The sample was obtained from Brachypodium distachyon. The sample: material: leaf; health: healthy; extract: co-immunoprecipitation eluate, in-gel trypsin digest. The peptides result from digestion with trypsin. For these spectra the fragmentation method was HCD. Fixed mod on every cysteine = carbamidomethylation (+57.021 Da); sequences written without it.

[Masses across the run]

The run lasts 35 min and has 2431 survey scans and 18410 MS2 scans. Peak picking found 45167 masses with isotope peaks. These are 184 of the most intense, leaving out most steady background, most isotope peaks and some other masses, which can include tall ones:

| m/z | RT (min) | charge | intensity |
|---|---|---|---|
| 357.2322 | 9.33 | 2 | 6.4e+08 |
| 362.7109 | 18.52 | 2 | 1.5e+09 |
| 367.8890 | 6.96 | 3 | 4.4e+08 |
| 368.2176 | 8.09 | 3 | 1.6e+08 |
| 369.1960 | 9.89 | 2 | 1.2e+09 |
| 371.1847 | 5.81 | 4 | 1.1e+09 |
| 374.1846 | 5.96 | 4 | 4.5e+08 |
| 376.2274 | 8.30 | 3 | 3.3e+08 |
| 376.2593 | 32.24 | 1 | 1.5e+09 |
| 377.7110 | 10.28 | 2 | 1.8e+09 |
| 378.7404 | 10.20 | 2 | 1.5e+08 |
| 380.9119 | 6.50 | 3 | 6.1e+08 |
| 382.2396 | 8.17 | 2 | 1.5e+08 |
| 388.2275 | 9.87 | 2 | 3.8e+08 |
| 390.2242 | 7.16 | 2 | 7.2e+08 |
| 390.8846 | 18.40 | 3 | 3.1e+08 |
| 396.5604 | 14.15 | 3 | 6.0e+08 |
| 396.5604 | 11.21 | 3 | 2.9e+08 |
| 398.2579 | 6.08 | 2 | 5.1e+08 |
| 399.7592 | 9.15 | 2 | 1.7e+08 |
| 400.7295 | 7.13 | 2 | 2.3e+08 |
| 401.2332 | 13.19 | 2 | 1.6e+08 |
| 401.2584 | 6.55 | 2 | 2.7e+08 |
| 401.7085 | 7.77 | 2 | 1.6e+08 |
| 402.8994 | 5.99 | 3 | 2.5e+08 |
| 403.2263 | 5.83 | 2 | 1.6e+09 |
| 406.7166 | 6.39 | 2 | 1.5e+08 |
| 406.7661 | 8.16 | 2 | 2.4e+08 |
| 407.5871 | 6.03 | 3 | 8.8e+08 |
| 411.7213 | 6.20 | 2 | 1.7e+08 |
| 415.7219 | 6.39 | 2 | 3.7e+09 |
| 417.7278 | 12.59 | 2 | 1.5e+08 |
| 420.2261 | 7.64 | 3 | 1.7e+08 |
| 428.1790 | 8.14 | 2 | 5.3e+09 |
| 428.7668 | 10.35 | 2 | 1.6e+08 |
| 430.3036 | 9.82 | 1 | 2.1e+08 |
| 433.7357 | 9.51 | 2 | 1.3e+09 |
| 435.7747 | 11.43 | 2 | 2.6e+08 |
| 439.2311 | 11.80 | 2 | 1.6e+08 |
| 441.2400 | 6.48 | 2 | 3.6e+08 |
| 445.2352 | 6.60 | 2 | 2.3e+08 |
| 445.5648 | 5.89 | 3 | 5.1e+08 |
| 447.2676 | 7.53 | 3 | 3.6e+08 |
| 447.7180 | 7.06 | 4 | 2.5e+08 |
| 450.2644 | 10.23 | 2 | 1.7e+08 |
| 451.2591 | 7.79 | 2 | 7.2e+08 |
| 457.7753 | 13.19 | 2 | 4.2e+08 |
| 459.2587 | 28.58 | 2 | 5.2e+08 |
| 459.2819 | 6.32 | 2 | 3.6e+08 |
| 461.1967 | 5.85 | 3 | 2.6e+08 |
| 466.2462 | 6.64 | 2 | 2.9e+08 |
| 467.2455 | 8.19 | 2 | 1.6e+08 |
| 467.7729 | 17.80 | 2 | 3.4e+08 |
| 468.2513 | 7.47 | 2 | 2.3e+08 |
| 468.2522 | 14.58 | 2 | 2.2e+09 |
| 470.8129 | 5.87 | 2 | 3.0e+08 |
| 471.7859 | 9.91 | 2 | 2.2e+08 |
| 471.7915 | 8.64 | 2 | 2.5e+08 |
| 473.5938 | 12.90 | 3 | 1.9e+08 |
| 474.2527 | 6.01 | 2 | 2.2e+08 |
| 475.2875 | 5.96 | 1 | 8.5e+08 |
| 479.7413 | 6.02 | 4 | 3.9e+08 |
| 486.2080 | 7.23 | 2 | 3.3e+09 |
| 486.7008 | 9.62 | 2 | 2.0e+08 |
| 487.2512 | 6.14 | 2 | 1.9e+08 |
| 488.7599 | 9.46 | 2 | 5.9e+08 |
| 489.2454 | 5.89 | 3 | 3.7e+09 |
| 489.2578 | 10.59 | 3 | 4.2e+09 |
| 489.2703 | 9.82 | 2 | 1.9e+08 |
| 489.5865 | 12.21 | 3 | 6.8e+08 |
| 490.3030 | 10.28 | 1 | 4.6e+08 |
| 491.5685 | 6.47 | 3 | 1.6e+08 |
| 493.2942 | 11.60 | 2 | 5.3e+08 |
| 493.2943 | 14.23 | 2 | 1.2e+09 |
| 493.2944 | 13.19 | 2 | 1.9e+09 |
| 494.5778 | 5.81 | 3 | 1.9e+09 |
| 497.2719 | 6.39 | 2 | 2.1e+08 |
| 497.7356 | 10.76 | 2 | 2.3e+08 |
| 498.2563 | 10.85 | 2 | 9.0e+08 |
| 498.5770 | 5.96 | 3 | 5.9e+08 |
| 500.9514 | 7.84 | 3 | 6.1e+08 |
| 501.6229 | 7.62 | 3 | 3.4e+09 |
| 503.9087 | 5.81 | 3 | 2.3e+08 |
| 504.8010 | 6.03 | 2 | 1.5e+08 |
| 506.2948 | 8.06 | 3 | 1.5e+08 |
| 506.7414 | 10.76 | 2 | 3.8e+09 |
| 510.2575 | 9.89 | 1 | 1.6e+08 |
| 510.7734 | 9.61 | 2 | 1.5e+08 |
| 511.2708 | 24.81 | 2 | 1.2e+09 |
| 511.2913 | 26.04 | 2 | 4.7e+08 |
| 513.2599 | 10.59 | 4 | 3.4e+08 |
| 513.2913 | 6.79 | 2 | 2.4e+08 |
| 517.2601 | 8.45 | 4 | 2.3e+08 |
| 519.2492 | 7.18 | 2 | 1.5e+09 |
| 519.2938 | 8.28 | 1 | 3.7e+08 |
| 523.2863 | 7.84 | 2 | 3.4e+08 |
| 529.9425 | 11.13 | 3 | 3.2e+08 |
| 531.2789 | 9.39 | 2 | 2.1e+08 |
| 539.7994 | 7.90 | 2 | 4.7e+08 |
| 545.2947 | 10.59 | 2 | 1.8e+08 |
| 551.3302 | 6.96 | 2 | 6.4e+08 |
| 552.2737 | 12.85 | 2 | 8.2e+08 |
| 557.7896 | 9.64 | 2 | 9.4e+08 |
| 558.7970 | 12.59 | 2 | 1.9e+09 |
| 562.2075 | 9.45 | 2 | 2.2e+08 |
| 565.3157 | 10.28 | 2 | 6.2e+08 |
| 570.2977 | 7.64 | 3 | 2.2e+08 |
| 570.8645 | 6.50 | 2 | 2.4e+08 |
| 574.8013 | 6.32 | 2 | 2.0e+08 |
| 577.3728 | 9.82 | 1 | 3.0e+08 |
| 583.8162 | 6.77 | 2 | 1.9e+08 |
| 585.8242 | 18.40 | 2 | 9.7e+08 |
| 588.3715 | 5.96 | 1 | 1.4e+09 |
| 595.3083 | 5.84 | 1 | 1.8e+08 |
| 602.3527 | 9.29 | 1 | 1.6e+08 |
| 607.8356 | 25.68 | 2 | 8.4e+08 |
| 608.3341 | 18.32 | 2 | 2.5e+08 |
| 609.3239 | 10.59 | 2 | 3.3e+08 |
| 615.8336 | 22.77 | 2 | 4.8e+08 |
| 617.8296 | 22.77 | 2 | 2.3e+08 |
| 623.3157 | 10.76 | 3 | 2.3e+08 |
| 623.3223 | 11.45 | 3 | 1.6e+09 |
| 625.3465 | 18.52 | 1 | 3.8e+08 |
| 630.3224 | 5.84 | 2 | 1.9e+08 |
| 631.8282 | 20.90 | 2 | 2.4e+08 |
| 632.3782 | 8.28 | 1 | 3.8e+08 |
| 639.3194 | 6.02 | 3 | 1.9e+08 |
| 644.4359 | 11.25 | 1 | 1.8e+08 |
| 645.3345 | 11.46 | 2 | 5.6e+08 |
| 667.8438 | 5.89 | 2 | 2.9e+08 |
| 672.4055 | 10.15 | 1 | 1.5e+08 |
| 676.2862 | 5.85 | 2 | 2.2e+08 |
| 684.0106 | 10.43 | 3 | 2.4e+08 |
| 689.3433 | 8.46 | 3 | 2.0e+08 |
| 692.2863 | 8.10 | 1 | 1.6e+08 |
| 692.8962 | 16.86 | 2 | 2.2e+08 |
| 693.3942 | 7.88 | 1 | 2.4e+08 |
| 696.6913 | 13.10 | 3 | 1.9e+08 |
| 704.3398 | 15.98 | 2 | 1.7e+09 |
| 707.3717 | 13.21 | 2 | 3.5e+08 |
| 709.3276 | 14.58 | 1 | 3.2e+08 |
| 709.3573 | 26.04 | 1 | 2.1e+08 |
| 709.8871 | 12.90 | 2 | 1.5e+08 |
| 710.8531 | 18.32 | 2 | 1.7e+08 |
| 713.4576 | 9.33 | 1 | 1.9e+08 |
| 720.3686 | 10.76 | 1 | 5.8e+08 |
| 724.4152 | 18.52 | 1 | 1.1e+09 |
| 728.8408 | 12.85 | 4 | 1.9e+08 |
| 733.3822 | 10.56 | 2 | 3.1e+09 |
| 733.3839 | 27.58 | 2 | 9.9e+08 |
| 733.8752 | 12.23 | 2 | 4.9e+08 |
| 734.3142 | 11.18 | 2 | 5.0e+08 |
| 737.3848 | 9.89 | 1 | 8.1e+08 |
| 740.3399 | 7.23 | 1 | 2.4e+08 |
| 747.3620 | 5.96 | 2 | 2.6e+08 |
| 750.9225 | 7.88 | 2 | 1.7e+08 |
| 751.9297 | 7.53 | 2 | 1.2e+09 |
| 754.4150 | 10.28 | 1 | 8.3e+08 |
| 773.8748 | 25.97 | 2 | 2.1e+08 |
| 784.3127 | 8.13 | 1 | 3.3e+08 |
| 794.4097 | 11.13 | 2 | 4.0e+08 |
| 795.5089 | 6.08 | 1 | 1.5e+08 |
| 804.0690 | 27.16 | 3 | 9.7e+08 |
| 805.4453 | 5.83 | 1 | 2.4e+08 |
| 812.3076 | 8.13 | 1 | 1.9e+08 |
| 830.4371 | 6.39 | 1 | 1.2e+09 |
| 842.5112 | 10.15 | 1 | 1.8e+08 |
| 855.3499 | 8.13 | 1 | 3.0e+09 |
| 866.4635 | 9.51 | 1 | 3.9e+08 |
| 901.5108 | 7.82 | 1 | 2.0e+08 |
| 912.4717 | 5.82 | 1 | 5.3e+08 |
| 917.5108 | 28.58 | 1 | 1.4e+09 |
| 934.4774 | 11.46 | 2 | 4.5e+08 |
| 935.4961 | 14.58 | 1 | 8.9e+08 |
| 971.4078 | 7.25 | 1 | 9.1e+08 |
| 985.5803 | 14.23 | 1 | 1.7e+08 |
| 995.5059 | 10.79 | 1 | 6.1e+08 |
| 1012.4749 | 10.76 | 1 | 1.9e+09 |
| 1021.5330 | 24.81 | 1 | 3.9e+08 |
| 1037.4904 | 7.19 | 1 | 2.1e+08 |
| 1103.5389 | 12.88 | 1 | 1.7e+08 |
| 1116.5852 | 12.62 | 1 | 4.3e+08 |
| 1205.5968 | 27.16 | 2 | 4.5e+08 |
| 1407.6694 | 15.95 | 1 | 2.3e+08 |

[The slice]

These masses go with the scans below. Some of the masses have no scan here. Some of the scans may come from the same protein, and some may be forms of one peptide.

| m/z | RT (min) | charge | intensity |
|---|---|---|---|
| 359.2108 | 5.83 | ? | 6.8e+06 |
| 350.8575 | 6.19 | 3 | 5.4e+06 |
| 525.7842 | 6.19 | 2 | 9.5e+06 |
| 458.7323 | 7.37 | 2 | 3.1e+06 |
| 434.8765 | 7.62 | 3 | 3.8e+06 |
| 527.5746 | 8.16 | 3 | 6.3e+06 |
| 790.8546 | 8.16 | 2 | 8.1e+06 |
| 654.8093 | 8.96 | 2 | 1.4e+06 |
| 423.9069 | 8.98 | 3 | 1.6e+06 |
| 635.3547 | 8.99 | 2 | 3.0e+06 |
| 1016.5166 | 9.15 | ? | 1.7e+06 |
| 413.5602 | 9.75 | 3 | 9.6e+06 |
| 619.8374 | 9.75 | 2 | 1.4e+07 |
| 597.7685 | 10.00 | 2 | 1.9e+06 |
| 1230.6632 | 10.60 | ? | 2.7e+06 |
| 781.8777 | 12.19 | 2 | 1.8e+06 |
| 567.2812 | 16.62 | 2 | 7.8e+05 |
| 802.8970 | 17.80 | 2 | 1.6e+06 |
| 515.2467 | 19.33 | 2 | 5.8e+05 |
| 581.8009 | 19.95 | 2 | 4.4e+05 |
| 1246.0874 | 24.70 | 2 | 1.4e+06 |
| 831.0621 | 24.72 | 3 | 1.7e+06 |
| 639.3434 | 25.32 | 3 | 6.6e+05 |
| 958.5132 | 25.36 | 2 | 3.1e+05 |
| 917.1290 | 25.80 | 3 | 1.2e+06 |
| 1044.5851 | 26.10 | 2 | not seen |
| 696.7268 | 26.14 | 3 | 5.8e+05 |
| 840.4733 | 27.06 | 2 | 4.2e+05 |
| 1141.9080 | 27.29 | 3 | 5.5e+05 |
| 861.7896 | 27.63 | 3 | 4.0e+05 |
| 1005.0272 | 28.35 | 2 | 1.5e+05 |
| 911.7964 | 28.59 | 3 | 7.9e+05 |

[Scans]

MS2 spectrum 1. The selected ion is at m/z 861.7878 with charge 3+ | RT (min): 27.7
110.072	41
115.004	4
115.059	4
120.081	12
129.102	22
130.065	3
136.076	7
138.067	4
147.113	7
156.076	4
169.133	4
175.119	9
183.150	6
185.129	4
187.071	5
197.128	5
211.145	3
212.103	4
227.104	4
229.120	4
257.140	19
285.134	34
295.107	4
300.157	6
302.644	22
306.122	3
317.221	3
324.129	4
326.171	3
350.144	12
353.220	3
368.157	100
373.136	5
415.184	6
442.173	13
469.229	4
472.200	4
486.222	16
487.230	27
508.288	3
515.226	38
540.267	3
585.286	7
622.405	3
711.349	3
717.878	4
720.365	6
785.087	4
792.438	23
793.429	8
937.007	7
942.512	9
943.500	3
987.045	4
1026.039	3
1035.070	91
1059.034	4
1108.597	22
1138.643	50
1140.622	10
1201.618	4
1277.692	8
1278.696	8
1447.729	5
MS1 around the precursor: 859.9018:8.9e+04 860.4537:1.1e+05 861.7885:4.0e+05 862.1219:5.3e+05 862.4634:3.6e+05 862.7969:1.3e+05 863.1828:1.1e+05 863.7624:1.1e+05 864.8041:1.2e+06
Putative peptide: TEHFPVGVLRPGWLSDGGAVYLGR - 90%
Source protein: Uncharacterized protein (LOC100838952, I1GUK7)
Interpreted peaks:
110.072	Imm-H
120.081	Imm-F
136.076	Imm-Y
169.133	internal PV-CO
175.119	y1+
197.128	internal PV
257.140	internal HF-CO
285.134	internal HF
350.144	b3-H2O+
353.220	internal PVGV
368.157	b3+
487.230	a4+
508.288	y4+
515.226	b4+
622.405	internal PVGVLR
711.349	b6+
785.087	y22+++
792.438	y8+
937.007	y18++
1035.070	y20++
1108.597	y21++
1447.729	y14+

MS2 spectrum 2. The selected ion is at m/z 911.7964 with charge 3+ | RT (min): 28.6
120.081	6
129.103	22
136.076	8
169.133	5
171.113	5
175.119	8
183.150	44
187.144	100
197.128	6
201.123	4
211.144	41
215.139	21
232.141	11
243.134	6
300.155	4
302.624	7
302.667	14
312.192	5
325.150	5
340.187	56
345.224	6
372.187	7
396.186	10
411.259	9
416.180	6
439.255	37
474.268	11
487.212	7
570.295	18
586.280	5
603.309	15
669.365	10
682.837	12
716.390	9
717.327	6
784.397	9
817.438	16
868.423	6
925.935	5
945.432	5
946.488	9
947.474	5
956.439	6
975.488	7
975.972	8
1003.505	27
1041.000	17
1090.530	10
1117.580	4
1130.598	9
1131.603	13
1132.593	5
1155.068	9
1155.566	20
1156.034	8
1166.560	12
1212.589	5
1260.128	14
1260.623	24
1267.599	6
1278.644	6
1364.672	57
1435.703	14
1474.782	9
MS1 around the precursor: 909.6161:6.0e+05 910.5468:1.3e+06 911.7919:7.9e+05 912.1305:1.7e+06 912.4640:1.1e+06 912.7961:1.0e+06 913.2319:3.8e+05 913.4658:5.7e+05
Putative peptide: TIPLEVMVDGDKAPTYGETLEELGR - 99%
Source protein: peptidylprolyl isomerase (LOC100824311, I1I6Q4)
Interpreted peaks:
136.076	Imm-Y
171.113	internal LG
175.119	y1+
183.150	internal IP-CO
187.144	a2+
197.128	b2-H2O+
211.144	internal IP
215.139	b2+
232.141	y2+
243.134	internal LE
300.155	internal ELG
312.192	b3+
340.187	internal PLE
345.224	y3+
372.187	internal GDKA
416.180	internal DGDK
439.255	internal PLEV
474.268	y4+
570.295	internal PLEVM
586.280	y5-NH3+
603.309	y5+
669.365	internal PLEVMV
682.837	y12++
716.390	y6+
784.397	b15++
817.438	y7+
868.423	y16++
925.935	y17++
946.488	y8+
975.488	y18++
1003.505	y9+
1041.000	y19++
1090.530	y20++
1155.068	y21++
1155.566	y21++ isotope
1166.560	y10+
1260.128	y23++
1260.623	y23++ isotope
1267.599	y11+
1364.672	y12+
1435.703	y13+

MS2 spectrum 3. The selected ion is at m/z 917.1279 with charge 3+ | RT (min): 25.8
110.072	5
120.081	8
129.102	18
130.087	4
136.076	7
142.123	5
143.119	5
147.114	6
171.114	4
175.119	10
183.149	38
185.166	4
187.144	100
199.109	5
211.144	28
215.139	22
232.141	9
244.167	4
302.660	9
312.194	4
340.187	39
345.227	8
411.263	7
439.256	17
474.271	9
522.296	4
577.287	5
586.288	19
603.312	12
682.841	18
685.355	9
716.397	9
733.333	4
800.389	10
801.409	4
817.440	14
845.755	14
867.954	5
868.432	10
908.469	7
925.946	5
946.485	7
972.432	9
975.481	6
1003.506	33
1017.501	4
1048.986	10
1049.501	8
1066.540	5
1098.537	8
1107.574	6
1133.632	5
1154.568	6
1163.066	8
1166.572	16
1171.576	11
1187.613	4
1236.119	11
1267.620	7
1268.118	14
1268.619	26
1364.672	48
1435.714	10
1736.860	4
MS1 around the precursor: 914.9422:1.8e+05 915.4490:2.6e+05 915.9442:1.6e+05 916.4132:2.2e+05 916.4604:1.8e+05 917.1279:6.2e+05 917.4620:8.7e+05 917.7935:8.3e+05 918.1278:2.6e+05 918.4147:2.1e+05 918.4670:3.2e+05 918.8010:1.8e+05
Compared with scan 2, the neutral mass is about 15.99 Da heavier. Recurring here: that scan's y10+, y11+, y12+, y12++, y13+, y16++, y17++ and y18++. Shifted by that mass, divided by the ion's charge: scan 2's y19++ to 1048.986, y20++ to 1098.537, y21++ to 1163.066, y23++ to 1268.118.
Putative peptide: TIPLEVM[Oxidation]VDGDKAPTYGETLEELGR - 99%
Source protein: peptidylprolyl isomerase (LOC100824311, I1I6Q4)
Interpreted peaks:
136.076	Imm-Y
143.119	internal LG-CO
171.114	internal LG
175.119	y1+
183.149	internal IP-CO
187.144	a2+
199.109	internal PT
211.144	internal IP
215.139	b2+
232.141	y2+
312.194	b3+
340.187	internal PLE
345.227	y3+
439.256	internal PLEV
474.271	y4+
586.288	y5-NH3+
603.312	y5+
682.841	y12++
716.397	y6+
817.440	y7+
845.755	y23+++
868.432	y16++
925.946	y17++
946.485	y8+
975.481	y18++
1003.506	y9+
1017.501	b19++
1048.986	y19++
1066.540	y20-CH4SO++
1098.537	y20++
1163.066	y21++
1166.572	y10+
1236.119	y23-CH4SO++
1267.620	y11+
1268.118	y23++
1268.619	y23++ isotope
1364.672	y12+
1435.714	y13+

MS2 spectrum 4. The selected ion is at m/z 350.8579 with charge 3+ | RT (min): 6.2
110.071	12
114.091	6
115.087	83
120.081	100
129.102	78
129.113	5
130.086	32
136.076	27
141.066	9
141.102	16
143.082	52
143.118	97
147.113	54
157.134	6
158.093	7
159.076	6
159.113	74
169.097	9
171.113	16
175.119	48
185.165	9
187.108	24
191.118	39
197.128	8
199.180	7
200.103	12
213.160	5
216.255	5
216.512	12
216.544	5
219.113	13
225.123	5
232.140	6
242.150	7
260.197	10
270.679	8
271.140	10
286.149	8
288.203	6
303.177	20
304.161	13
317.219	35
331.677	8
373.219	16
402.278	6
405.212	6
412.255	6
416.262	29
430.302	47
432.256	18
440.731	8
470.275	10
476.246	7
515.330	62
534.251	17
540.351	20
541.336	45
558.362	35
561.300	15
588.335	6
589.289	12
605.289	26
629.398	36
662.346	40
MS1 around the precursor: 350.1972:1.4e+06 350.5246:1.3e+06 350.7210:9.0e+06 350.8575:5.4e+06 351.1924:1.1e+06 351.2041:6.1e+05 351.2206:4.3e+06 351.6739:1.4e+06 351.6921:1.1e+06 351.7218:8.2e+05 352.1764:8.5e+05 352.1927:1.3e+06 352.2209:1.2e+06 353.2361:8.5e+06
Putative peptide: GLAFTEKER - 99%
Source protein: Malic enzyme (LOC100830323, A0A0Q3MZ67)
Interpreted peaks:
120.081	Imm-F
129.113	Imm-R
143.118	a2+
158.093	y1-NH3+
171.113	b2+
175.119	y1+
242.150	b3+
286.149	y2-H2O+
304.161	y2+
331.677	y5++
405.212	y6++
432.256	y3+
440.731	y7++
561.300	y4+
662.346	y5+

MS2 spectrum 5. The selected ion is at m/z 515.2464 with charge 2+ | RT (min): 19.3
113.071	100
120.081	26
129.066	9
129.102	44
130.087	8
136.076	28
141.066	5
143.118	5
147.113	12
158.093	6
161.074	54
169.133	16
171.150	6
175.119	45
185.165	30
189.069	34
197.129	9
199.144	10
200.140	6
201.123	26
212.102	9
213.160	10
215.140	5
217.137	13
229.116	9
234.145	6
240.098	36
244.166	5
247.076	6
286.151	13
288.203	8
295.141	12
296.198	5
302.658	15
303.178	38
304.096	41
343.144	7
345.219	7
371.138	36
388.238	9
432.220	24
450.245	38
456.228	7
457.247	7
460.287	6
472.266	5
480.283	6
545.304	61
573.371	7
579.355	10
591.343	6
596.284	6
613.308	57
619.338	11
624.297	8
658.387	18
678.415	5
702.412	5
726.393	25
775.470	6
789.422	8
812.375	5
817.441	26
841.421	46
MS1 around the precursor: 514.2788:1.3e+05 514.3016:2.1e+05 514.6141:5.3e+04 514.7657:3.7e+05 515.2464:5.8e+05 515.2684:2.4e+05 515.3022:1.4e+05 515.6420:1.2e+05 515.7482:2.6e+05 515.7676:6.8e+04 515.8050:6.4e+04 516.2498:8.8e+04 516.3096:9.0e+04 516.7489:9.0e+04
Putative peptide: GMDLYFQR - 99%
Source protein: Puromycin-sensitive aminopeptidase (LOC100838708, A0A0Q3F8V4)
Interpreted peaks:
120.081	Imm-F
136.076	Imm-Y
158.093	y1-NH3+
161.074	a2+
175.119	y1+
189.069	b2+
286.151	y2-NH3+
303.178	y2+
304.096	b3+
450.245	y3+
596.284	y4-NH3+
613.308	y4+
726.393	y5+
841.421	y6+

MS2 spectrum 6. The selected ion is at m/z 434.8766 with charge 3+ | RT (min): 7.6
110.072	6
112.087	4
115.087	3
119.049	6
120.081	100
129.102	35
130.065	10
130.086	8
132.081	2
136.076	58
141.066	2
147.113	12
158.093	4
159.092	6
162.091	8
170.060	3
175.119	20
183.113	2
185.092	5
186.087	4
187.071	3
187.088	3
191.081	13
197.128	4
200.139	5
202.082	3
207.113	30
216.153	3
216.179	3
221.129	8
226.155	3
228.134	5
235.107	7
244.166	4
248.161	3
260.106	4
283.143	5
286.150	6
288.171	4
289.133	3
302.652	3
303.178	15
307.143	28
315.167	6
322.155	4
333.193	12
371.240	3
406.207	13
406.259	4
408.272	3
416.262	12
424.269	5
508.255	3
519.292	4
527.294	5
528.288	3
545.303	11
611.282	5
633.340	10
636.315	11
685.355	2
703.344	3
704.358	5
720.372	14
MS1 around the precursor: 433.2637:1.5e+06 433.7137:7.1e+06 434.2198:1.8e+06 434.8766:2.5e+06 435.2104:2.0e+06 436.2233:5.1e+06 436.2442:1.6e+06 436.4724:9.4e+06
Putative peptide: KFYDGM[Oxidation]EIQR - 99%
Source protein: peptidylprolyl isomerase (LOC100824311, I1I6Q4)
Interpreted peaks:
112.087	Imm-R-NH3
120.081	Imm-F
136.076	Imm-Y
158.093	y1-NH3+
175.119	y1+
286.150	y2-NH3+
303.178	y2+
416.262	y3+
527.294	y4-H2O+
545.303	y4+
611.282	b5+

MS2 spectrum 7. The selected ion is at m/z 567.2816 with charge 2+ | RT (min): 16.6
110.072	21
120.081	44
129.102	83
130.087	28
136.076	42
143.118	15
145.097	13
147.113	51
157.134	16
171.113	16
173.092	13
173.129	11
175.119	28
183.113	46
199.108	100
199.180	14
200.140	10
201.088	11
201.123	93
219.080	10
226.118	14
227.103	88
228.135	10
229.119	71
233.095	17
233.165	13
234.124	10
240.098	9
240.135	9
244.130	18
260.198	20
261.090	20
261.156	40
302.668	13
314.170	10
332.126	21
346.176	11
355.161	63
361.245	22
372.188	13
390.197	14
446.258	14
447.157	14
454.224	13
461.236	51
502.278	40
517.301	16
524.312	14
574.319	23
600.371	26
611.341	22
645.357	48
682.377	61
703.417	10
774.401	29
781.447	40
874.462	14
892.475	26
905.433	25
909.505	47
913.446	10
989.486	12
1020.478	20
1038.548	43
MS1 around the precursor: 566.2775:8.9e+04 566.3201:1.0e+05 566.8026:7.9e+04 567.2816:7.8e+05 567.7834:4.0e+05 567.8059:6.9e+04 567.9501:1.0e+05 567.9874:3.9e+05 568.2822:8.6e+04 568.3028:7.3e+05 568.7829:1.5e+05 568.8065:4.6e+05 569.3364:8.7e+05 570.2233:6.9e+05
Putative peptide: LDMEAIAENK - 99%
Source protein: Aldose 1-epimerase (LOC100837094, I1I2W4)
Interpreted peaks:
129.102	y1-H2O+
130.087	y1-NH3+
147.113	y1+
201.123	a2+
229.119	b2+
244.130	y2-NH3+
261.156	y2+
314.170	internal EAI
332.126	internal MEA
372.188	y3-H2O+
390.197	y3+
447.157	internal DMEA
461.236	y4+
574.319	y5+
645.357	y6+
774.401	y7+
905.433	y8+

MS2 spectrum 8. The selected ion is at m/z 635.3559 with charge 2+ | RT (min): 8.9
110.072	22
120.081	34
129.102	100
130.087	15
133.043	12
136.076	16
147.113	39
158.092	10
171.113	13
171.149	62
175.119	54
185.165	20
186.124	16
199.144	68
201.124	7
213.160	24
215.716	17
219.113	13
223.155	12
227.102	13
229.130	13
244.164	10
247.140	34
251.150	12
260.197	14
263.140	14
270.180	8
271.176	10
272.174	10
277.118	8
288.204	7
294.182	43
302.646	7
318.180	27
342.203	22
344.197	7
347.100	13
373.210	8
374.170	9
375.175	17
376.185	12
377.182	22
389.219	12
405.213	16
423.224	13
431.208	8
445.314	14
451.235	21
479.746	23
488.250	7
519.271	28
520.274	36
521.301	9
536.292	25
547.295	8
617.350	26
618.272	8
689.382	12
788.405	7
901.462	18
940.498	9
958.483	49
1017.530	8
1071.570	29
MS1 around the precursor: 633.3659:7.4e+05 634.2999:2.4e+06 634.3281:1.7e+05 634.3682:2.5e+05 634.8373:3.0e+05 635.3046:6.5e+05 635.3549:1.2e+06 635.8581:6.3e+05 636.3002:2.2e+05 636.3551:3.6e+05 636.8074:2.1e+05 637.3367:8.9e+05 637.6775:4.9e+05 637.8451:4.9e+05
Putative peptide: VVIGPDEN[Deamidated]GIKK - 98%
Source protein: Eukaryotic translation initiation factor 3 subunit G (LOC100845086, I1IDB7)
Interpreted peaks:
129.102	y1-H2O+
130.087	y1-NH3+
147.113	y1+
171.149	a2+
199.144	b2+
270.180	internal VIG
445.314	y4+
451.235	y8++
479.746	y9++
536.292	y10++
689.382	y6+
901.462	y8+
958.483	y9+
1071.570	y10+

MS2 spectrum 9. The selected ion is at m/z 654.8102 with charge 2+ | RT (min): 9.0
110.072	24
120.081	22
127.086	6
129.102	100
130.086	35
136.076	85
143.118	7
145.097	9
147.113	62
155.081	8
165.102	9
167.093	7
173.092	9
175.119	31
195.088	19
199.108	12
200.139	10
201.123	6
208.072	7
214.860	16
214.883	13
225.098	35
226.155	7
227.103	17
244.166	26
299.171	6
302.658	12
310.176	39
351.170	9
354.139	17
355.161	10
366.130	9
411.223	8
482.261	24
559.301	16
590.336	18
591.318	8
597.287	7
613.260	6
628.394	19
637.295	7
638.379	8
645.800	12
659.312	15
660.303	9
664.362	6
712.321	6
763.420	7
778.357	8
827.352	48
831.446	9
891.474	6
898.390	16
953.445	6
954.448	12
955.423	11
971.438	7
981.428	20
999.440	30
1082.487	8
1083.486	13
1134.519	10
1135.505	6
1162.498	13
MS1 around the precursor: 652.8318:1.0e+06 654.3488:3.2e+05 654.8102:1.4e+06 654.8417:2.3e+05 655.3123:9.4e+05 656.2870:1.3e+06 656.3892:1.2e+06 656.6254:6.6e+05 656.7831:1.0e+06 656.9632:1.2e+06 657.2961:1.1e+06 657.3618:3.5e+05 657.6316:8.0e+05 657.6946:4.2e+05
Putative peptide: [Gln->pyro-Glu]-QTRDEVDATYK - 99%
Source protein: Sucrose-phosphate synthase (LOC100825323, I1I2Q2)
Interpreted peaks:
129.102	y1-H2O+
130.086	y1-NH3+
136.076	Imm-Y
147.113	y1+
310.176	y2+
411.223	y3+
482.261	y4+
597.287	y5+
613.260	b5+
645.800	prec-H2O++
712.321	b6+
827.352	b7+
898.390	b8+
971.438	a9+
981.428	b9-H2O+
999.440	b9+
1162.498	b10+
Apparently also in the isolation window: SHEFFPGTNDR (2+, m/z 653.80): y1+ 175.119, b2+ 225.098, b3+ 354.139, y6+ 659.312, y8+ 953.445, y9+ 1082.487

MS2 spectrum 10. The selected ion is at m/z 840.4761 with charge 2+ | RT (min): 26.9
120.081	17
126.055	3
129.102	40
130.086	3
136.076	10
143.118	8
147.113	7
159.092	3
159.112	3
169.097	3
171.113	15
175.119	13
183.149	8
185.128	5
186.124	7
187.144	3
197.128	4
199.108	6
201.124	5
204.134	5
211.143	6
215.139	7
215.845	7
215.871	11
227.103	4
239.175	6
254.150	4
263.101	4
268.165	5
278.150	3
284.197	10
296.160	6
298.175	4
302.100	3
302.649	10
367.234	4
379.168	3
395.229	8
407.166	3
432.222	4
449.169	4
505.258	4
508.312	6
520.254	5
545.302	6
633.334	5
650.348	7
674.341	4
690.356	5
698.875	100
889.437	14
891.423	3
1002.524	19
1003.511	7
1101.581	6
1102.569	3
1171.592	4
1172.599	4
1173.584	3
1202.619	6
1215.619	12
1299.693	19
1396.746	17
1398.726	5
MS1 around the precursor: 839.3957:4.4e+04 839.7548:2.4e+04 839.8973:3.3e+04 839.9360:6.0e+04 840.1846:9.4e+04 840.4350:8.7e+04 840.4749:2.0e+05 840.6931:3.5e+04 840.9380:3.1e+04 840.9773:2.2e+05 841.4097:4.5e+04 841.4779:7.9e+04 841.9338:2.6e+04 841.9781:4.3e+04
Putative peptide: GLLPPTVISQELQER - 99%
Source protein: Malic enzyme (LOC100830323, A0A0Q3MZ67)
Interpreted peaks:
143.118	a2+
171.113	b2+
175.119	y1+
183.149	internal LP-CO
199.108	internal PT
201.124	internal TV
211.143	internal LP
278.150	internal PPT-H2O
284.197	b3+
296.160	internal PPT
298.175	internal PTV
395.229	internal PPTV
432.222	y3+
508.312	internal PPTVI
545.302	y4+
650.348	y11++
674.341	y5+
690.356	y12-NH3++
698.875	y12++
889.437	y7+
1002.524	y8+
1101.581	y9+
1202.619	y10+
1299.693	y11+
1396.746	y12+

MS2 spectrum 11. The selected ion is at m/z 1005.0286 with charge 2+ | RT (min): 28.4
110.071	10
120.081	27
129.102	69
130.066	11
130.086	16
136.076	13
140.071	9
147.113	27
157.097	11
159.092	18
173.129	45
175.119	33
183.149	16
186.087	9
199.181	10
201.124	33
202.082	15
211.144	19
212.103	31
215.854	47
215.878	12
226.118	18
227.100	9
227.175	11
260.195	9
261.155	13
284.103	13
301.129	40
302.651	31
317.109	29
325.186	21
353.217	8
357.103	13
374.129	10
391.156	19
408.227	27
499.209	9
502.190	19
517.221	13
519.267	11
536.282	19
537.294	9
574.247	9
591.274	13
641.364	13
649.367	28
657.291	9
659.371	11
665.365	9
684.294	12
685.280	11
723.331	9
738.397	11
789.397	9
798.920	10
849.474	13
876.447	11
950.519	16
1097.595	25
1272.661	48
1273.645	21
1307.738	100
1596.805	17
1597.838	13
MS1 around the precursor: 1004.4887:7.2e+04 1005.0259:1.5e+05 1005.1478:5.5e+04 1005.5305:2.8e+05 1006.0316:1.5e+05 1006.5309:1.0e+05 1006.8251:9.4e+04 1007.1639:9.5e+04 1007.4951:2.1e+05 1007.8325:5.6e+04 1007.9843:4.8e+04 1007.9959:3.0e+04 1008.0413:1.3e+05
Putative peptide: TVSNDGQPIFTTVLQFNK - 99%
Source protein: Puromycin-sensitive aminopeptidase (LOC100838708, A0A0Q3F8V4)
Interpreted peaks:
120.081	Imm-F
129.102	y1-H2O+
130.086	y1-NH3+
147.113	y1+
173.129	a2+
201.124	b2+
261.155	y2+
317.109	internal SND
374.129	internal SNDG
408.227	y3+
499.209	b5-H2O+
517.221	b5+
536.282	y4+
574.247	b6+
649.367	y5+
684.294	b7-H2O+
685.280	b7-NH3+
738.397	y13-NH3++
849.474	y7+
950.519	y8+
1097.595	y9+
1307.738	y11+

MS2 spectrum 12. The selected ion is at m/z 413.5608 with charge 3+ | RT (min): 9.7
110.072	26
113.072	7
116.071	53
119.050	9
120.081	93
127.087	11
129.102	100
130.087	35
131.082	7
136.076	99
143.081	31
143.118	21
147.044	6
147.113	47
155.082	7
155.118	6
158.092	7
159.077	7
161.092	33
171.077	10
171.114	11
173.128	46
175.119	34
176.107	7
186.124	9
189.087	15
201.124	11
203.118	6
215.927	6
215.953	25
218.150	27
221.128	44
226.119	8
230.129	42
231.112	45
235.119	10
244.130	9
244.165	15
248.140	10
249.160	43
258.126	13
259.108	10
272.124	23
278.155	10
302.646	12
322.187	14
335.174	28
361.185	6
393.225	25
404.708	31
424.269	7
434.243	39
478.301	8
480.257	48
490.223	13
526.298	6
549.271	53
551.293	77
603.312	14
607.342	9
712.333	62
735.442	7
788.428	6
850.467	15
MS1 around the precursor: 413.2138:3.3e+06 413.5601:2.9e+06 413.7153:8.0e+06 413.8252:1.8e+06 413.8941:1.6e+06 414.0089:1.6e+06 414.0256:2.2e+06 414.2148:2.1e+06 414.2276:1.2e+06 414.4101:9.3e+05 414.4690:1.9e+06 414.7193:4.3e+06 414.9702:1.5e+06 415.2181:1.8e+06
Putative peptide: STSLDKEFIAK - 99%
Source protein: Puromycin-sensitive aminopeptidase (LOC100838708, A0A0Q3F8V4)
Interpreted peaks:
120.081	Imm-F
129.102	y1-H2O+
130.087	y1-NH3+
147.113	y1+
161.092	a2+
171.077	b2-H2O+
189.087	b2+
201.124	y2-NH3+
218.150	y2+
478.301	y4+
607.342	y5+
735.442	y6+
850.467	y7+
Apparently also in the isolation window: IYDVGMK (2+, m/z 413.21): y2+ 278.155, y3+ 335.174, y4+ 434.243, y5+ 549.271, y6+ 712.333

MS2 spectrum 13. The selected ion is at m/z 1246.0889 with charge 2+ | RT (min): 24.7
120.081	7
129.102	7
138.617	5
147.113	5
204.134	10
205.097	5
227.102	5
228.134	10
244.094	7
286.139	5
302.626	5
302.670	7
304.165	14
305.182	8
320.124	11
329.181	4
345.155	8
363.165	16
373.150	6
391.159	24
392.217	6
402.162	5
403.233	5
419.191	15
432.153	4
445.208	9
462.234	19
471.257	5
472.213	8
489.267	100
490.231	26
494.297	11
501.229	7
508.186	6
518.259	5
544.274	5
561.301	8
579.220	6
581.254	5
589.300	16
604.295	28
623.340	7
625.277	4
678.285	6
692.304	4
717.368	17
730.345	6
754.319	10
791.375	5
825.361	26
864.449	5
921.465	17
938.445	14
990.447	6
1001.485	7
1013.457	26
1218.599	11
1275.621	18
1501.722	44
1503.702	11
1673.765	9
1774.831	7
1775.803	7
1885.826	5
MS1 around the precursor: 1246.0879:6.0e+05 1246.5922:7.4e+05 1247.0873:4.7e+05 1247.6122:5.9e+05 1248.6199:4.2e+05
Putative peptide: ADGFVVQTGDPEGPAEGFIDPSTGK - 99%
Source protein: peptidylprolyl isomerase (LOC100824311, I1I6Q4)
Interpreted peaks:
120.081	Imm-F
129.102	y1-H2O+
147.113	y1+
204.134	y2+
205.097	internal GF
227.102	internal PE
228.134	internal VQ
244.094	b3+
286.139	internal PST
304.165	internal GFV
305.182	y3+
320.124	internal DGF
329.181	internal VQT
363.165	a4+
373.150	b4-H2O+
391.159	b4+
392.217	y4+
402.162	internal QTGD
403.233	internal GFVV
419.191	internal DGFV
462.234	a5+
471.257	y5-H2O+
472.213	b5-H2O+
489.267	y5+
490.231	b5+
561.301	a6+
581.254	internal PEGPAE
589.300	b6+
604.295	y6+
717.368	b7+
864.449	y8+
921.465	y9+
990.447	b10+
1001.485	y20++
1218.599	y12+
1275.621	y13+
1501.722	y15+
1673.765	y17+
1774.831	y18+
1885.826	y19-NH3+

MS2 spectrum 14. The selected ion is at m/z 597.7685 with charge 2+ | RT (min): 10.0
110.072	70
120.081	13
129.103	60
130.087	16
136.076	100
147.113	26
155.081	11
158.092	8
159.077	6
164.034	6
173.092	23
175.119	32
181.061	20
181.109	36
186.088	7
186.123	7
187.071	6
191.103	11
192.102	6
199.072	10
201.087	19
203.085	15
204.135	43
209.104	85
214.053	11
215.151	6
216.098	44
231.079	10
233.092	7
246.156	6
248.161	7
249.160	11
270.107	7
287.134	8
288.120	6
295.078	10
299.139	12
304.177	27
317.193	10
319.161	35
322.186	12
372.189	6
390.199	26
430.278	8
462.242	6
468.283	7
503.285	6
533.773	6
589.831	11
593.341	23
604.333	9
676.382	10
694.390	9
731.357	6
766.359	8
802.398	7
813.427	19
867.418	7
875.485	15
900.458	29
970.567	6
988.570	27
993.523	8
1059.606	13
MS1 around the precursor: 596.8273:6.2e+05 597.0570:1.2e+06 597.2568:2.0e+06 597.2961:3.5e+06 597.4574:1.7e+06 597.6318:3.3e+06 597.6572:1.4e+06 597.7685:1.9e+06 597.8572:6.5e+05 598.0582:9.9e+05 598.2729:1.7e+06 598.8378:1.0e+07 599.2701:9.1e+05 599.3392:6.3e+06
Putative peptide: M[Oxidation]M[Oxidation]SGYYLAAR - 99%
Source protein: Alpha-mannosidase (LOC100832076, A0A2K2CNF5)
Interpreted peaks:
136.076	Imm-Y
158.092	y1-NH3+
175.119	y1+
231.079	b2-CH4SO+
246.156	y2+
295.078	b2+
317.193	y3+
430.278	y4+
593.341	y5+
813.427	y7+
900.458	y8+

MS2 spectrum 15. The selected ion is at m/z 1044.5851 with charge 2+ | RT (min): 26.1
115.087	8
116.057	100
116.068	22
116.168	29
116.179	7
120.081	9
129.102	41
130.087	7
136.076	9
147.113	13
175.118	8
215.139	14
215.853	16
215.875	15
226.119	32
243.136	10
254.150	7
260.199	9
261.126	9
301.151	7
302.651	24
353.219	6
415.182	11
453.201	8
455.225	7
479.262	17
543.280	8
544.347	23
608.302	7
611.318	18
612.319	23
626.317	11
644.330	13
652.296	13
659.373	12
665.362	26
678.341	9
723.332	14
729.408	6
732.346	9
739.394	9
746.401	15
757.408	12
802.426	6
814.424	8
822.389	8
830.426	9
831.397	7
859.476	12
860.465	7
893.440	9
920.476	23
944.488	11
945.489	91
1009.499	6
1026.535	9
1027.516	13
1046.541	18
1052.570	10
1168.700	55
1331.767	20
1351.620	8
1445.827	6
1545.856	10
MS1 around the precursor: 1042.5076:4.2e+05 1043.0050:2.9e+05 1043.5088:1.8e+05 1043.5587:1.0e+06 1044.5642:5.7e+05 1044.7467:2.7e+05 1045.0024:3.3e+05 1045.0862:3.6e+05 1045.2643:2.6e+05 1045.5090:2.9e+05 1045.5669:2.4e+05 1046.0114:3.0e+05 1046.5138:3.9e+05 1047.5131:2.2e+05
Putative peptide: IEGDKTLYPVLLSN[Deamidated]GNLIK - 99%
Source protein: Puromycin-sensitive aminopeptidase (LOC100838708, A0A0Q3F8V4)
Interpreted peaks:
129.102	y1-H2O+
130.087	y1-NH3+
136.076	Imm-Y
147.113	y1+
215.139	a2+
243.136	b2+
260.199	y2+
301.151	internal GDK
415.182	b4+
543.280	b5+
544.347	y5+
626.317	b6-H2O+
644.330	b6+
659.373	y6+
739.394	b7-H2O+
746.401	y7+
757.408	b7+
859.476	y8+
920.476	b8+
1168.700	y11+
1331.767	y12+

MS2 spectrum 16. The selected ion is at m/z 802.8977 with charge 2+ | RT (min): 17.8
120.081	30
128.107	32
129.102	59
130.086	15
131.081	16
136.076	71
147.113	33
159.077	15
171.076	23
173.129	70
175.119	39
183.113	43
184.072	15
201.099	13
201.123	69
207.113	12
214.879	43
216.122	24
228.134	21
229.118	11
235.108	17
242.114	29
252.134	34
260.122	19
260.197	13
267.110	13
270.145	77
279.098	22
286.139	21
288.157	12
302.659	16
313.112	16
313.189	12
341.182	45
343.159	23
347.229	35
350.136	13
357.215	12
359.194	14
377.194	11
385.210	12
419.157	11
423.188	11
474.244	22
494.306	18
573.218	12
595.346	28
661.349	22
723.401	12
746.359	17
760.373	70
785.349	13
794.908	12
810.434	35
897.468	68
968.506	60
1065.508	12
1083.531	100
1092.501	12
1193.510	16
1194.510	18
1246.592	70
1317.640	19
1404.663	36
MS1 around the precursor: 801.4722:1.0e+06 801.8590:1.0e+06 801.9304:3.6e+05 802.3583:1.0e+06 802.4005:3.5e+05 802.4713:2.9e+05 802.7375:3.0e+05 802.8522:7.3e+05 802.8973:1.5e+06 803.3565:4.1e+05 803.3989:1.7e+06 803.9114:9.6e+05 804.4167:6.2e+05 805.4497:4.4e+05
Putative peptide: VTSAYDASSQTFSLK - 99%
Source protein: Puromycin-sensitive aminopeptidase (LOC100838708, A0A0Q3F8V4)
Interpreted peaks:
120.081	Imm-F
129.102	y1-H2O+
130.086	y1-NH3+
131.081	internal SA-CO
136.076	Imm-Y
147.113	y1+
159.077	internal SA
173.129	a2+
183.113	b2-H2O+
201.123	b2+
207.113	internal AY-CO
235.108	internal AY
242.114	internal TSA-H2O
260.122	internal TSA
260.197	y2+
270.145	b3-H2O+
279.098	internal YD
288.157	b3+
341.182	b4-H2O+
347.229	y3+
350.136	internal AYD
359.194	b4+
423.188	internal TSAY
595.346	y5+
723.401	y6+
810.434	y7+
897.468	y8+
968.506	y9+
1083.531	y10+
1246.592	y11+
1317.640	y12+
1404.663	y13+

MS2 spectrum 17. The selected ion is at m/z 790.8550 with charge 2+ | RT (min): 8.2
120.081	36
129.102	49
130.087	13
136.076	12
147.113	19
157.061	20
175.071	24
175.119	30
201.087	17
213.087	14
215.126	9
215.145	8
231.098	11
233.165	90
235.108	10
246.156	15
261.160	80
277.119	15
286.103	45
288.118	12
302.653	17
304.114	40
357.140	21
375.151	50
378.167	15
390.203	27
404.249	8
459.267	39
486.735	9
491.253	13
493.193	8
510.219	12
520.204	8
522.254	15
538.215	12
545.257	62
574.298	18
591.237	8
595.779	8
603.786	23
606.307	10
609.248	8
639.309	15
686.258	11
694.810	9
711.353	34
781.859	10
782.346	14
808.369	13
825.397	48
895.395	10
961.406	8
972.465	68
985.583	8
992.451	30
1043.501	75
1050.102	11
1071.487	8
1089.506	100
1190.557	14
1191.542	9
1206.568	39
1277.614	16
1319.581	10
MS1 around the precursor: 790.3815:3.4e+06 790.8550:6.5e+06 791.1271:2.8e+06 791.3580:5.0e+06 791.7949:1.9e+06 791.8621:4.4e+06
Putative peptide: SSEAYAFNHDNVAR - 90%
Source protein: Puromycin-sensitive aminopeptidase (LOC100838708, A0A0Q3F8V4)
Interpreted peaks:
120.081	Imm-F
136.076	Imm-Y
157.061	b2-H2O+
175.071	b2+
175.119	y1+
201.087	internal EA
235.108	internal AY
246.156	y2+
286.103	b3-H2O+
288.118	internal SEA
304.114	b3+
357.140	b4-H2O+
375.151	b4+
459.267	y4+
486.735	y8++
510.219	a5+
520.204	b5-H2O+
522.254	y9++
538.215	b5+
574.298	y5+
591.237	b6-H2O+
603.786	y10++
609.248	b6+
639.309	y11++
711.353	y6+
781.859	prec-H2O++
782.346	prec-NH3++
808.369	y7-NH3+
825.397	y7+
972.465	y8+
1043.501	y9+
1206.568	y10+
1277.614	y11+
Apparently also in the isolation window: LFETPPSSDSDKEK (2+, m/z 790.38): y1+ 147.113, b2+ 261.160, b3+ 390.203, y3+ 404.249, b4+ 491.253, y5+ 606.307, y8+ 895.395, y9+ 992.451, y10+ 1089.506, y11+ 1190.557

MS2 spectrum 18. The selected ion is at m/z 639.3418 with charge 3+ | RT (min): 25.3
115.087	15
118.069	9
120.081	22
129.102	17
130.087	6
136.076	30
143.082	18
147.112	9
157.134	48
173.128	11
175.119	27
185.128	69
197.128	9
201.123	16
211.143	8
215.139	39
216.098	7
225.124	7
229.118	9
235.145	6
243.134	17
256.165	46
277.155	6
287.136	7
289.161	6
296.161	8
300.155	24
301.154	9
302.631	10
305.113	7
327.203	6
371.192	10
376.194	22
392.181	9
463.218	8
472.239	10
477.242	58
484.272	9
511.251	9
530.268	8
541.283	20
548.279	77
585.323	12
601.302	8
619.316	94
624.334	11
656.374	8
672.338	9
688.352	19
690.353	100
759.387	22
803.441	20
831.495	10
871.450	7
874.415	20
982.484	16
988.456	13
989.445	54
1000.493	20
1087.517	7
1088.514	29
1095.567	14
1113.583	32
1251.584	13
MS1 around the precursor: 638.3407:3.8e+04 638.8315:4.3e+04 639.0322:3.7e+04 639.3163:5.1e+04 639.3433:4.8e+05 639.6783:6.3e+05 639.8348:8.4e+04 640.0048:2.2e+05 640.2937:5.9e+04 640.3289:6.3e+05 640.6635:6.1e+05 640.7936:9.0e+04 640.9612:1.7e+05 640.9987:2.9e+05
Putative peptide: ELASQLKDDLLAAATSNR - 99%
Source protein: Puromycin-sensitive aminopeptidase (LOC100838708, A0A0Q3F8V4)
Interpreted peaks:
115.087	internal AA-CO
143.082	internal AA
157.134	internal LA-CO
175.119	y1+
185.128	internal LA
201.123	internal DL-CO
215.139	a2+
216.098	internal SQ
225.124	b2-H2O+
229.118	internal DL
243.134	b2+
256.165	internal LAA
287.136	internal ASQ
289.161	y2+
296.161	b3-H2O+
301.154	y6-H2O++
327.203	internal LAAA
376.194	y3+
472.239	internal LKDD
477.242	y4+
511.251	b5-H2O+
530.268	y5-H2O+
548.279	y5+
601.302	y6-H2O+
619.316	y6+
624.334	b6-H2O+
672.338	y7-H2O+
690.353	y7+
803.441	y8+
871.450	b17++
982.484	b9-H2O+
1000.493	b9+
1095.567	b10-H2O+
1113.583	b10+

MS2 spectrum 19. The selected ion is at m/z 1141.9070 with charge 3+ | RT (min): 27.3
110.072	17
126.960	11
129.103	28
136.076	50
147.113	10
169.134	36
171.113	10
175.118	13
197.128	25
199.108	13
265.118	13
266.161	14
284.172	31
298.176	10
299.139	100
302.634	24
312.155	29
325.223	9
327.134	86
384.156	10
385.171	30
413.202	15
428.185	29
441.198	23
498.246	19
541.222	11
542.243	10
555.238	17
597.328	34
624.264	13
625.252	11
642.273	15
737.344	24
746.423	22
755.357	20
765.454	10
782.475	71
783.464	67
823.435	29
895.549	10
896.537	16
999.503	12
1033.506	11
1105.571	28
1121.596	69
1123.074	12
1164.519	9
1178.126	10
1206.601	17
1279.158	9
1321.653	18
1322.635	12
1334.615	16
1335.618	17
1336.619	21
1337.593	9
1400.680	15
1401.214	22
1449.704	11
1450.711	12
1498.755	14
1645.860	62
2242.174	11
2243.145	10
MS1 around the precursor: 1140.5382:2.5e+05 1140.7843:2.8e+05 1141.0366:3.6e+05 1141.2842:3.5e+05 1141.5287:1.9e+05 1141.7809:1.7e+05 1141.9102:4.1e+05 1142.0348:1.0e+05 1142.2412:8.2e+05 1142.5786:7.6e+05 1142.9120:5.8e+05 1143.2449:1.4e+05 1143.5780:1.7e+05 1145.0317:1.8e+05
Putative peptide: YYTPVDENSIPTGEIVPVKDTPFDFTTLHK - 90%
Source protein: Aldose 1-epimerase (LOC100837094, I1I2W4)
Interpreted peaks:
110.072	Imm-H
129.103	y1-H2O+
136.076	Imm-Y
147.113	y1+
169.134	internal PV-CO
171.113	internal TP-CO
197.128	internal PV
199.108	internal TP
265.118	internal YT
266.161	y2-H2O+
284.172	y2+
298.176	internal TPV
299.139	a2+
312.155	internal PVD
325.223	internal PVK
327.134	b2+
385.171	internal PTGE
413.202	internal TPVD
428.185	b3+
441.198	internal PVDE
555.238	internal PVDEN
597.328	internal PTGEIV
642.273	internal PVDENS
746.423	y6+
823.435	y14++
1105.571	y9+
1121.596	y20++
1164.519	b10-H2O+
1178.126	y21++
1206.601	y10+
1321.653	y11+
1400.680	y25++
1498.755	y27++
1645.860	y14+
2242.174	y20+

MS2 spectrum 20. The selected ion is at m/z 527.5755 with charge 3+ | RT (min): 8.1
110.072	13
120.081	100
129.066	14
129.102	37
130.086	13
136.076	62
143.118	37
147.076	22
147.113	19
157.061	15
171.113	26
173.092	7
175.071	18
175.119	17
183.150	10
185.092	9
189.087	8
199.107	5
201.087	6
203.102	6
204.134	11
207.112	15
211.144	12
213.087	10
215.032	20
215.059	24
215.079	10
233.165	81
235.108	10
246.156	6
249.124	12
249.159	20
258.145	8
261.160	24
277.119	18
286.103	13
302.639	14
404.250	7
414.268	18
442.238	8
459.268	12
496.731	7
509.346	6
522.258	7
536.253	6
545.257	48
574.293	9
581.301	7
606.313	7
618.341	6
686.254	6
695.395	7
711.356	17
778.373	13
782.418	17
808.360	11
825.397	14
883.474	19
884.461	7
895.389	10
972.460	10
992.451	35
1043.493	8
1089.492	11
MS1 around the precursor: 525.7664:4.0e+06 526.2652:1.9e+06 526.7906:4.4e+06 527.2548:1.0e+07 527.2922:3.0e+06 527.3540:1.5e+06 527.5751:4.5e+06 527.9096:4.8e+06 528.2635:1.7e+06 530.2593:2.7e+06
Same neutral mass as scan 17, in a different charge state and at about the same time. Recurring here: scan 17's y2+, y4+, y5+, y6+, y7+, y8+, y9+ and y9++.
Putative peptide: SSEAYAFNHDNVAR - 99%
Source protein: Puromycin-sensitive aminopeptidase (LOC100838708, A0A0Q3F8V4)
Interpreted peaks:
110.072	Imm-H
120.081	Imm-F
136.076	Imm-Y
147.076	a2+
157.061	b2-H2O+
175.071	b2+
175.119	y1+
246.156	y2+
286.103	b3-H2O+
442.238	y4-NH3+
459.268	y4+
522.258	y9++
574.293	y5+
711.356	y6+
808.360	y7-NH3+
825.397	y7+
972.460	y8+
1043.493	y9+

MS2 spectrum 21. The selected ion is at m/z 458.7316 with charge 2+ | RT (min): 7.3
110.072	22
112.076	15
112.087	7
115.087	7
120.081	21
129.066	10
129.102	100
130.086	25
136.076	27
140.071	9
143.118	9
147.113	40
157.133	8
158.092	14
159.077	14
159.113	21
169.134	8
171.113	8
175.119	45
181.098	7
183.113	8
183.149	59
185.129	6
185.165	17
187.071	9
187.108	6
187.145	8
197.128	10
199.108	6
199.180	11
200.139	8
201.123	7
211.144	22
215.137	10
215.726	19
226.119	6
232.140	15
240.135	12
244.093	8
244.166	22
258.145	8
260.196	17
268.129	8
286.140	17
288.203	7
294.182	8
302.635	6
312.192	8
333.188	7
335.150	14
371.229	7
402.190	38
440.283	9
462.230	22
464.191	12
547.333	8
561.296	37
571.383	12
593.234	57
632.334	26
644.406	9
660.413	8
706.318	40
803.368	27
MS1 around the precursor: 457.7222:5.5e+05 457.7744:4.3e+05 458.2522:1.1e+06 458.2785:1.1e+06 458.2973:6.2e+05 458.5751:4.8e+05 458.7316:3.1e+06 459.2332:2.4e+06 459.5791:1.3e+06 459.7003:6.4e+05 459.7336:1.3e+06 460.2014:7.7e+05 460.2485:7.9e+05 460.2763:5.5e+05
Putative peptide: IPIEECR - 99%
Source protein: Malic enzyme (LOC100830323, A0A0Q3MZ67)
Interpreted peaks:
112.087	Imm-R-NH3
158.092	y1-NH3+
175.119	y1+
183.149	a2+
211.144	b2+
335.150	y2+
402.190	y6++
464.191	y3+
593.234	y4+
706.318	y5+
803.368	y6+

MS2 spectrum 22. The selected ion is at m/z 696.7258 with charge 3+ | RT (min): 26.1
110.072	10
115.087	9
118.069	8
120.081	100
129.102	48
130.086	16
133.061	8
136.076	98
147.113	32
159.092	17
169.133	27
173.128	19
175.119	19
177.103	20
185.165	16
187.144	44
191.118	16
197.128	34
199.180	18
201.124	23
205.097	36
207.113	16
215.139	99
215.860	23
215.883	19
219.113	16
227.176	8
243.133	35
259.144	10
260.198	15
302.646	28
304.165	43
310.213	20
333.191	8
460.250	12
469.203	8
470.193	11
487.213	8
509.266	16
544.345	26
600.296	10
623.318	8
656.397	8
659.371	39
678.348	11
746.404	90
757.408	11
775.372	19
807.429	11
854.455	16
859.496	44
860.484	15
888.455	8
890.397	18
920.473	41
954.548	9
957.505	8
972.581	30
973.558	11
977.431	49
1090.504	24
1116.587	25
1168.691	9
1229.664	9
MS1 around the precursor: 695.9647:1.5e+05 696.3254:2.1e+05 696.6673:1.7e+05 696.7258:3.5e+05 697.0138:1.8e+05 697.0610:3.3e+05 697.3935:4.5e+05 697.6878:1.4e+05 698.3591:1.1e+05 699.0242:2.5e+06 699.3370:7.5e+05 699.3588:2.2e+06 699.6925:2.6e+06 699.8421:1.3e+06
Same neutral mass as scan 15, in a different charge state and at about the same time. Recurring here: scan 15's b8+, y1+, y2+, y5+, y6+, y7+, y8+ and y11+.
Putative peptide: IEGDKTLYPVLLSN[Deamidated]GNLIK - 98%
Source protein: Puromycin-sensitive aminopeptidase (LOC100838708, A0A0Q3F8V4)
Interpreted peaks:
129.102	y1-H2O+
130.086	y1-NH3+
136.076	Imm-Y
147.113	y1+
169.133	internal PV-CO
173.128	internal LS-CO
187.144	y3++
197.128	internal PV
199.180	internal LL-CO
201.124	internal LS
215.139	a2+
227.176	internal LL
243.133	b2+
260.198	y2+
310.213	internal PVL
509.266	b9++
544.345	y5+
659.371	y6+
746.404	y7+
757.408	b7+
859.496	y8+
920.473	b8+
972.581	y9+
1116.587	b10+
1168.691	y11+

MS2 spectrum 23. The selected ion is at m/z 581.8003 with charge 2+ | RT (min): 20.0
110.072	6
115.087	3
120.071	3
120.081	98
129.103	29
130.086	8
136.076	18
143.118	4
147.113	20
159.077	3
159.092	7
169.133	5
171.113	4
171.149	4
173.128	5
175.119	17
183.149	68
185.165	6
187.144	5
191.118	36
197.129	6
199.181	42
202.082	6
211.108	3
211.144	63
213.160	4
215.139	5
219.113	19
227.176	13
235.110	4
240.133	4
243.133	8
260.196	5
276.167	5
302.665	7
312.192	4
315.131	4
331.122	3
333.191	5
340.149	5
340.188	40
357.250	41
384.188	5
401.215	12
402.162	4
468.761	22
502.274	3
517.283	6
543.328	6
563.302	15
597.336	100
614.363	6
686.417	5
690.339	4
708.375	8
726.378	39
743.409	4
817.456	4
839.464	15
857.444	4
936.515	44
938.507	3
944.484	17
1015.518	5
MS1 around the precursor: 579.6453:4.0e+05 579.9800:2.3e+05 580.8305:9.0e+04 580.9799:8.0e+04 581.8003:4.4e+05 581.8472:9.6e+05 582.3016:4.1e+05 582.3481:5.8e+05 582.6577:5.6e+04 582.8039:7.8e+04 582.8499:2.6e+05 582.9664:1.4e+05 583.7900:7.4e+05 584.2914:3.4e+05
Putative peptide: FASNEAWPLK - 99%
Source protein: Alpha-mannosidase (LOC100832076, A0A2K2CNF5)
Interpreted peaks:
120.081	Imm-F
129.103	y1-H2O+
130.086	y1-NH3+
147.113	y1+
159.077	internal AS
159.092	Imm-W
183.149	internal PL-CO
191.118	a2+
202.082	internal SN
211.144	internal PL
219.113	b2+
260.196	y2+
315.131	internal NEA
331.122	internal SNE
357.250	y3+
402.162	internal ASNE
543.328	y4+
597.336	y5-NH3+
614.363	y5+
726.378	y6-NH3+
743.409	y6+
857.444	y7+
944.484	y8+
1015.518	y9+

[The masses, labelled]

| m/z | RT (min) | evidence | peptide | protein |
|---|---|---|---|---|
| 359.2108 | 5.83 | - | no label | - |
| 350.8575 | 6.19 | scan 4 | GLAFTEKER | Malic enzyme (A0A0Q3MZ67) |
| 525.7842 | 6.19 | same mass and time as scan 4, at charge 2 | GLAFTEKER | Malic enzyme (A0A0Q3MZ67) |
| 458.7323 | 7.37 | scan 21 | IPIEECR | Malic enzyme (A0A0Q3MZ67) |
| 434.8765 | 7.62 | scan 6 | KFYDGM[Oxidation]EIQR | peptidylprolyl isomerase (I1I6Q4) |
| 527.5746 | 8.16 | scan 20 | SSEAYAFNHDNVAR | Puromycin-sensitive aminopeptidase (A0A0Q3F8V4) |
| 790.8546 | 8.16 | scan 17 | SSEAYAFNHDNVAR | Puromycin-sensitive aminopeptidase (A0A0Q3F8V4) |
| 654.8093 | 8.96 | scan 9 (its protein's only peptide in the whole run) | [Gln->pyro-Glu]-QTRDEVDATYK | Sucrose-phosphate synthase (I1I2Q2) (rests on one peptide) |
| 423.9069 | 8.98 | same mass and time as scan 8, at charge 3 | VVIGPDEN[Deamidated]GIKK | Eukaryotic translation initiation factor 3 subunit G (I1IDB7) |
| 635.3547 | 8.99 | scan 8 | VVIGPDEN[Deamidated]GIKK | Eukaryotic translation initiation factor 3 subunit G (I1IDB7) |
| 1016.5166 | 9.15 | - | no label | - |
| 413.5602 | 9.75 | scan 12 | STSLDKEFIAK | Puromycin-sensitive aminopeptidase (A0A0Q3F8V4) |
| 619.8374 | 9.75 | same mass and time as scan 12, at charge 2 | STSLDKEFIAK | Puromycin-sensitive aminopeptidase (A0A0Q3F8V4) |
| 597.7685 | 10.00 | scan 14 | M[Oxidation]M[Oxidation]SGYYLAAR | Alpha-mannosidase (A0A2K2CNF5) |
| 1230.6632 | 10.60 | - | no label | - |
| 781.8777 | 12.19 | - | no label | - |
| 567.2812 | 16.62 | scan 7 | LDMEAIAENK | Aldose 1-epimerase (I1I2W4) |
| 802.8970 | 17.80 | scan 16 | VTSAYDASSQTFSLK | Puromycin-sensitive aminopeptidase (A0A0Q3F8V4) |
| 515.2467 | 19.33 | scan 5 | GMDLYFQR | Puromycin-sensitive aminopeptidase (A0A0Q3F8V4) |
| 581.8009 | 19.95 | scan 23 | FASNEAWPLK | Alpha-mannosidase (A0A2K2CNF5) |
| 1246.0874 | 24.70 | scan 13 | ADGFVVQTGDPEGPAEGFIDPSTGK | peptidylprolyl isomerase (I1I6Q4) |
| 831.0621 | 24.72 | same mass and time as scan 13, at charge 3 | ADGFVVQTGDPEGPAEGFIDPSTGK | peptidylprolyl isomerase (I1I6Q4) |
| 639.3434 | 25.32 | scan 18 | ELASQLKDDLLAAATSNR | Puromycin-sensitive aminopeptidase (A0A0Q3F8V4) |
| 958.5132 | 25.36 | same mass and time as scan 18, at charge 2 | ELASQLKDDLLAAATSNR | Puromycin-sensitive aminopeptidase (A0A0Q3F8V4) |
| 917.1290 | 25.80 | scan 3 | TIPLEVM[Oxidation]VDGDKAPTYGETLEELGR | peptidylprolyl isomerase (I1I6Q4) |
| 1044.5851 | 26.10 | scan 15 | IEGDKTLYPVLLSN[Deamidated]GNLIK | Puromycin-sensitive aminopeptidase (A0A0Q3F8V4) |
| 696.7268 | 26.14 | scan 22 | IEGDKTLYPVLLSN[Deamidated]GNLIK | Puromycin-sensitive aminopeptidase (A0A0Q3F8V4) |
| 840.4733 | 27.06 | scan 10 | GLLPPTVISQELQER | Malic enzyme (A0A0Q3MZ67) |
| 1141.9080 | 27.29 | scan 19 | YYTPVDENSIPTGEIVPVKDTPFDFTTLHK | Aldose 1-epimerase (I1I2W4) |
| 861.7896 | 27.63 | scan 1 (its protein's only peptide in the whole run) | TEHFPVGVLRPGWLSDGGAVYLGR | Uncharacterized protein (I1GUK7) (rests on one peptide) |
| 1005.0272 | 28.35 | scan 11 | TVSNDGQPIFTTVLQFNK | Puromycin-sensitive aminopeptidase (A0A0Q3F8V4) |
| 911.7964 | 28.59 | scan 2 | TIPLEVMVDGDKAPTYGETLEELGR | peptidylprolyl isomerase (I1I6Q4) |

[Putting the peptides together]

- Scans 2, 3, 6 and 13: 3 peptides of peptidylprolyl isomerase (LOC100824311, I1I6Q4). These scans cover residues 267-301 and 304-328 of its 423 residues.
- Scans 4, 10 and 21: 3 peptides of Malic enzyme (LOC100830323, A0A0Q3MZ67). These scans cover residues 132-140, 147-161 and 428-434 of its 659 residues.
- Scans 5, 11, 12, 15, 16, 17, 18, 20 and 22: 7 peptides of Puromycin-sensitive aminopeptidase (LOC100838708, A0A0Q3F8V4). These scans cover residues 249-267, 507-514, 554-568, 614-631, 722-732 and 764-795 of its 988 residues.
- Scans 7 and 19: 2 peptides of Aldose 1-epimerase (LOC100837094, I1I2W4). These scans cover residues 149-158 and 191-220 of its 333 residues.
- Scans 14 and 23: 2 peptides of Alpha-mannosidase (LOC100832076, A0A2K2CNF5). These scans cover residues 511-520 and 551-560 of its 1193 residues.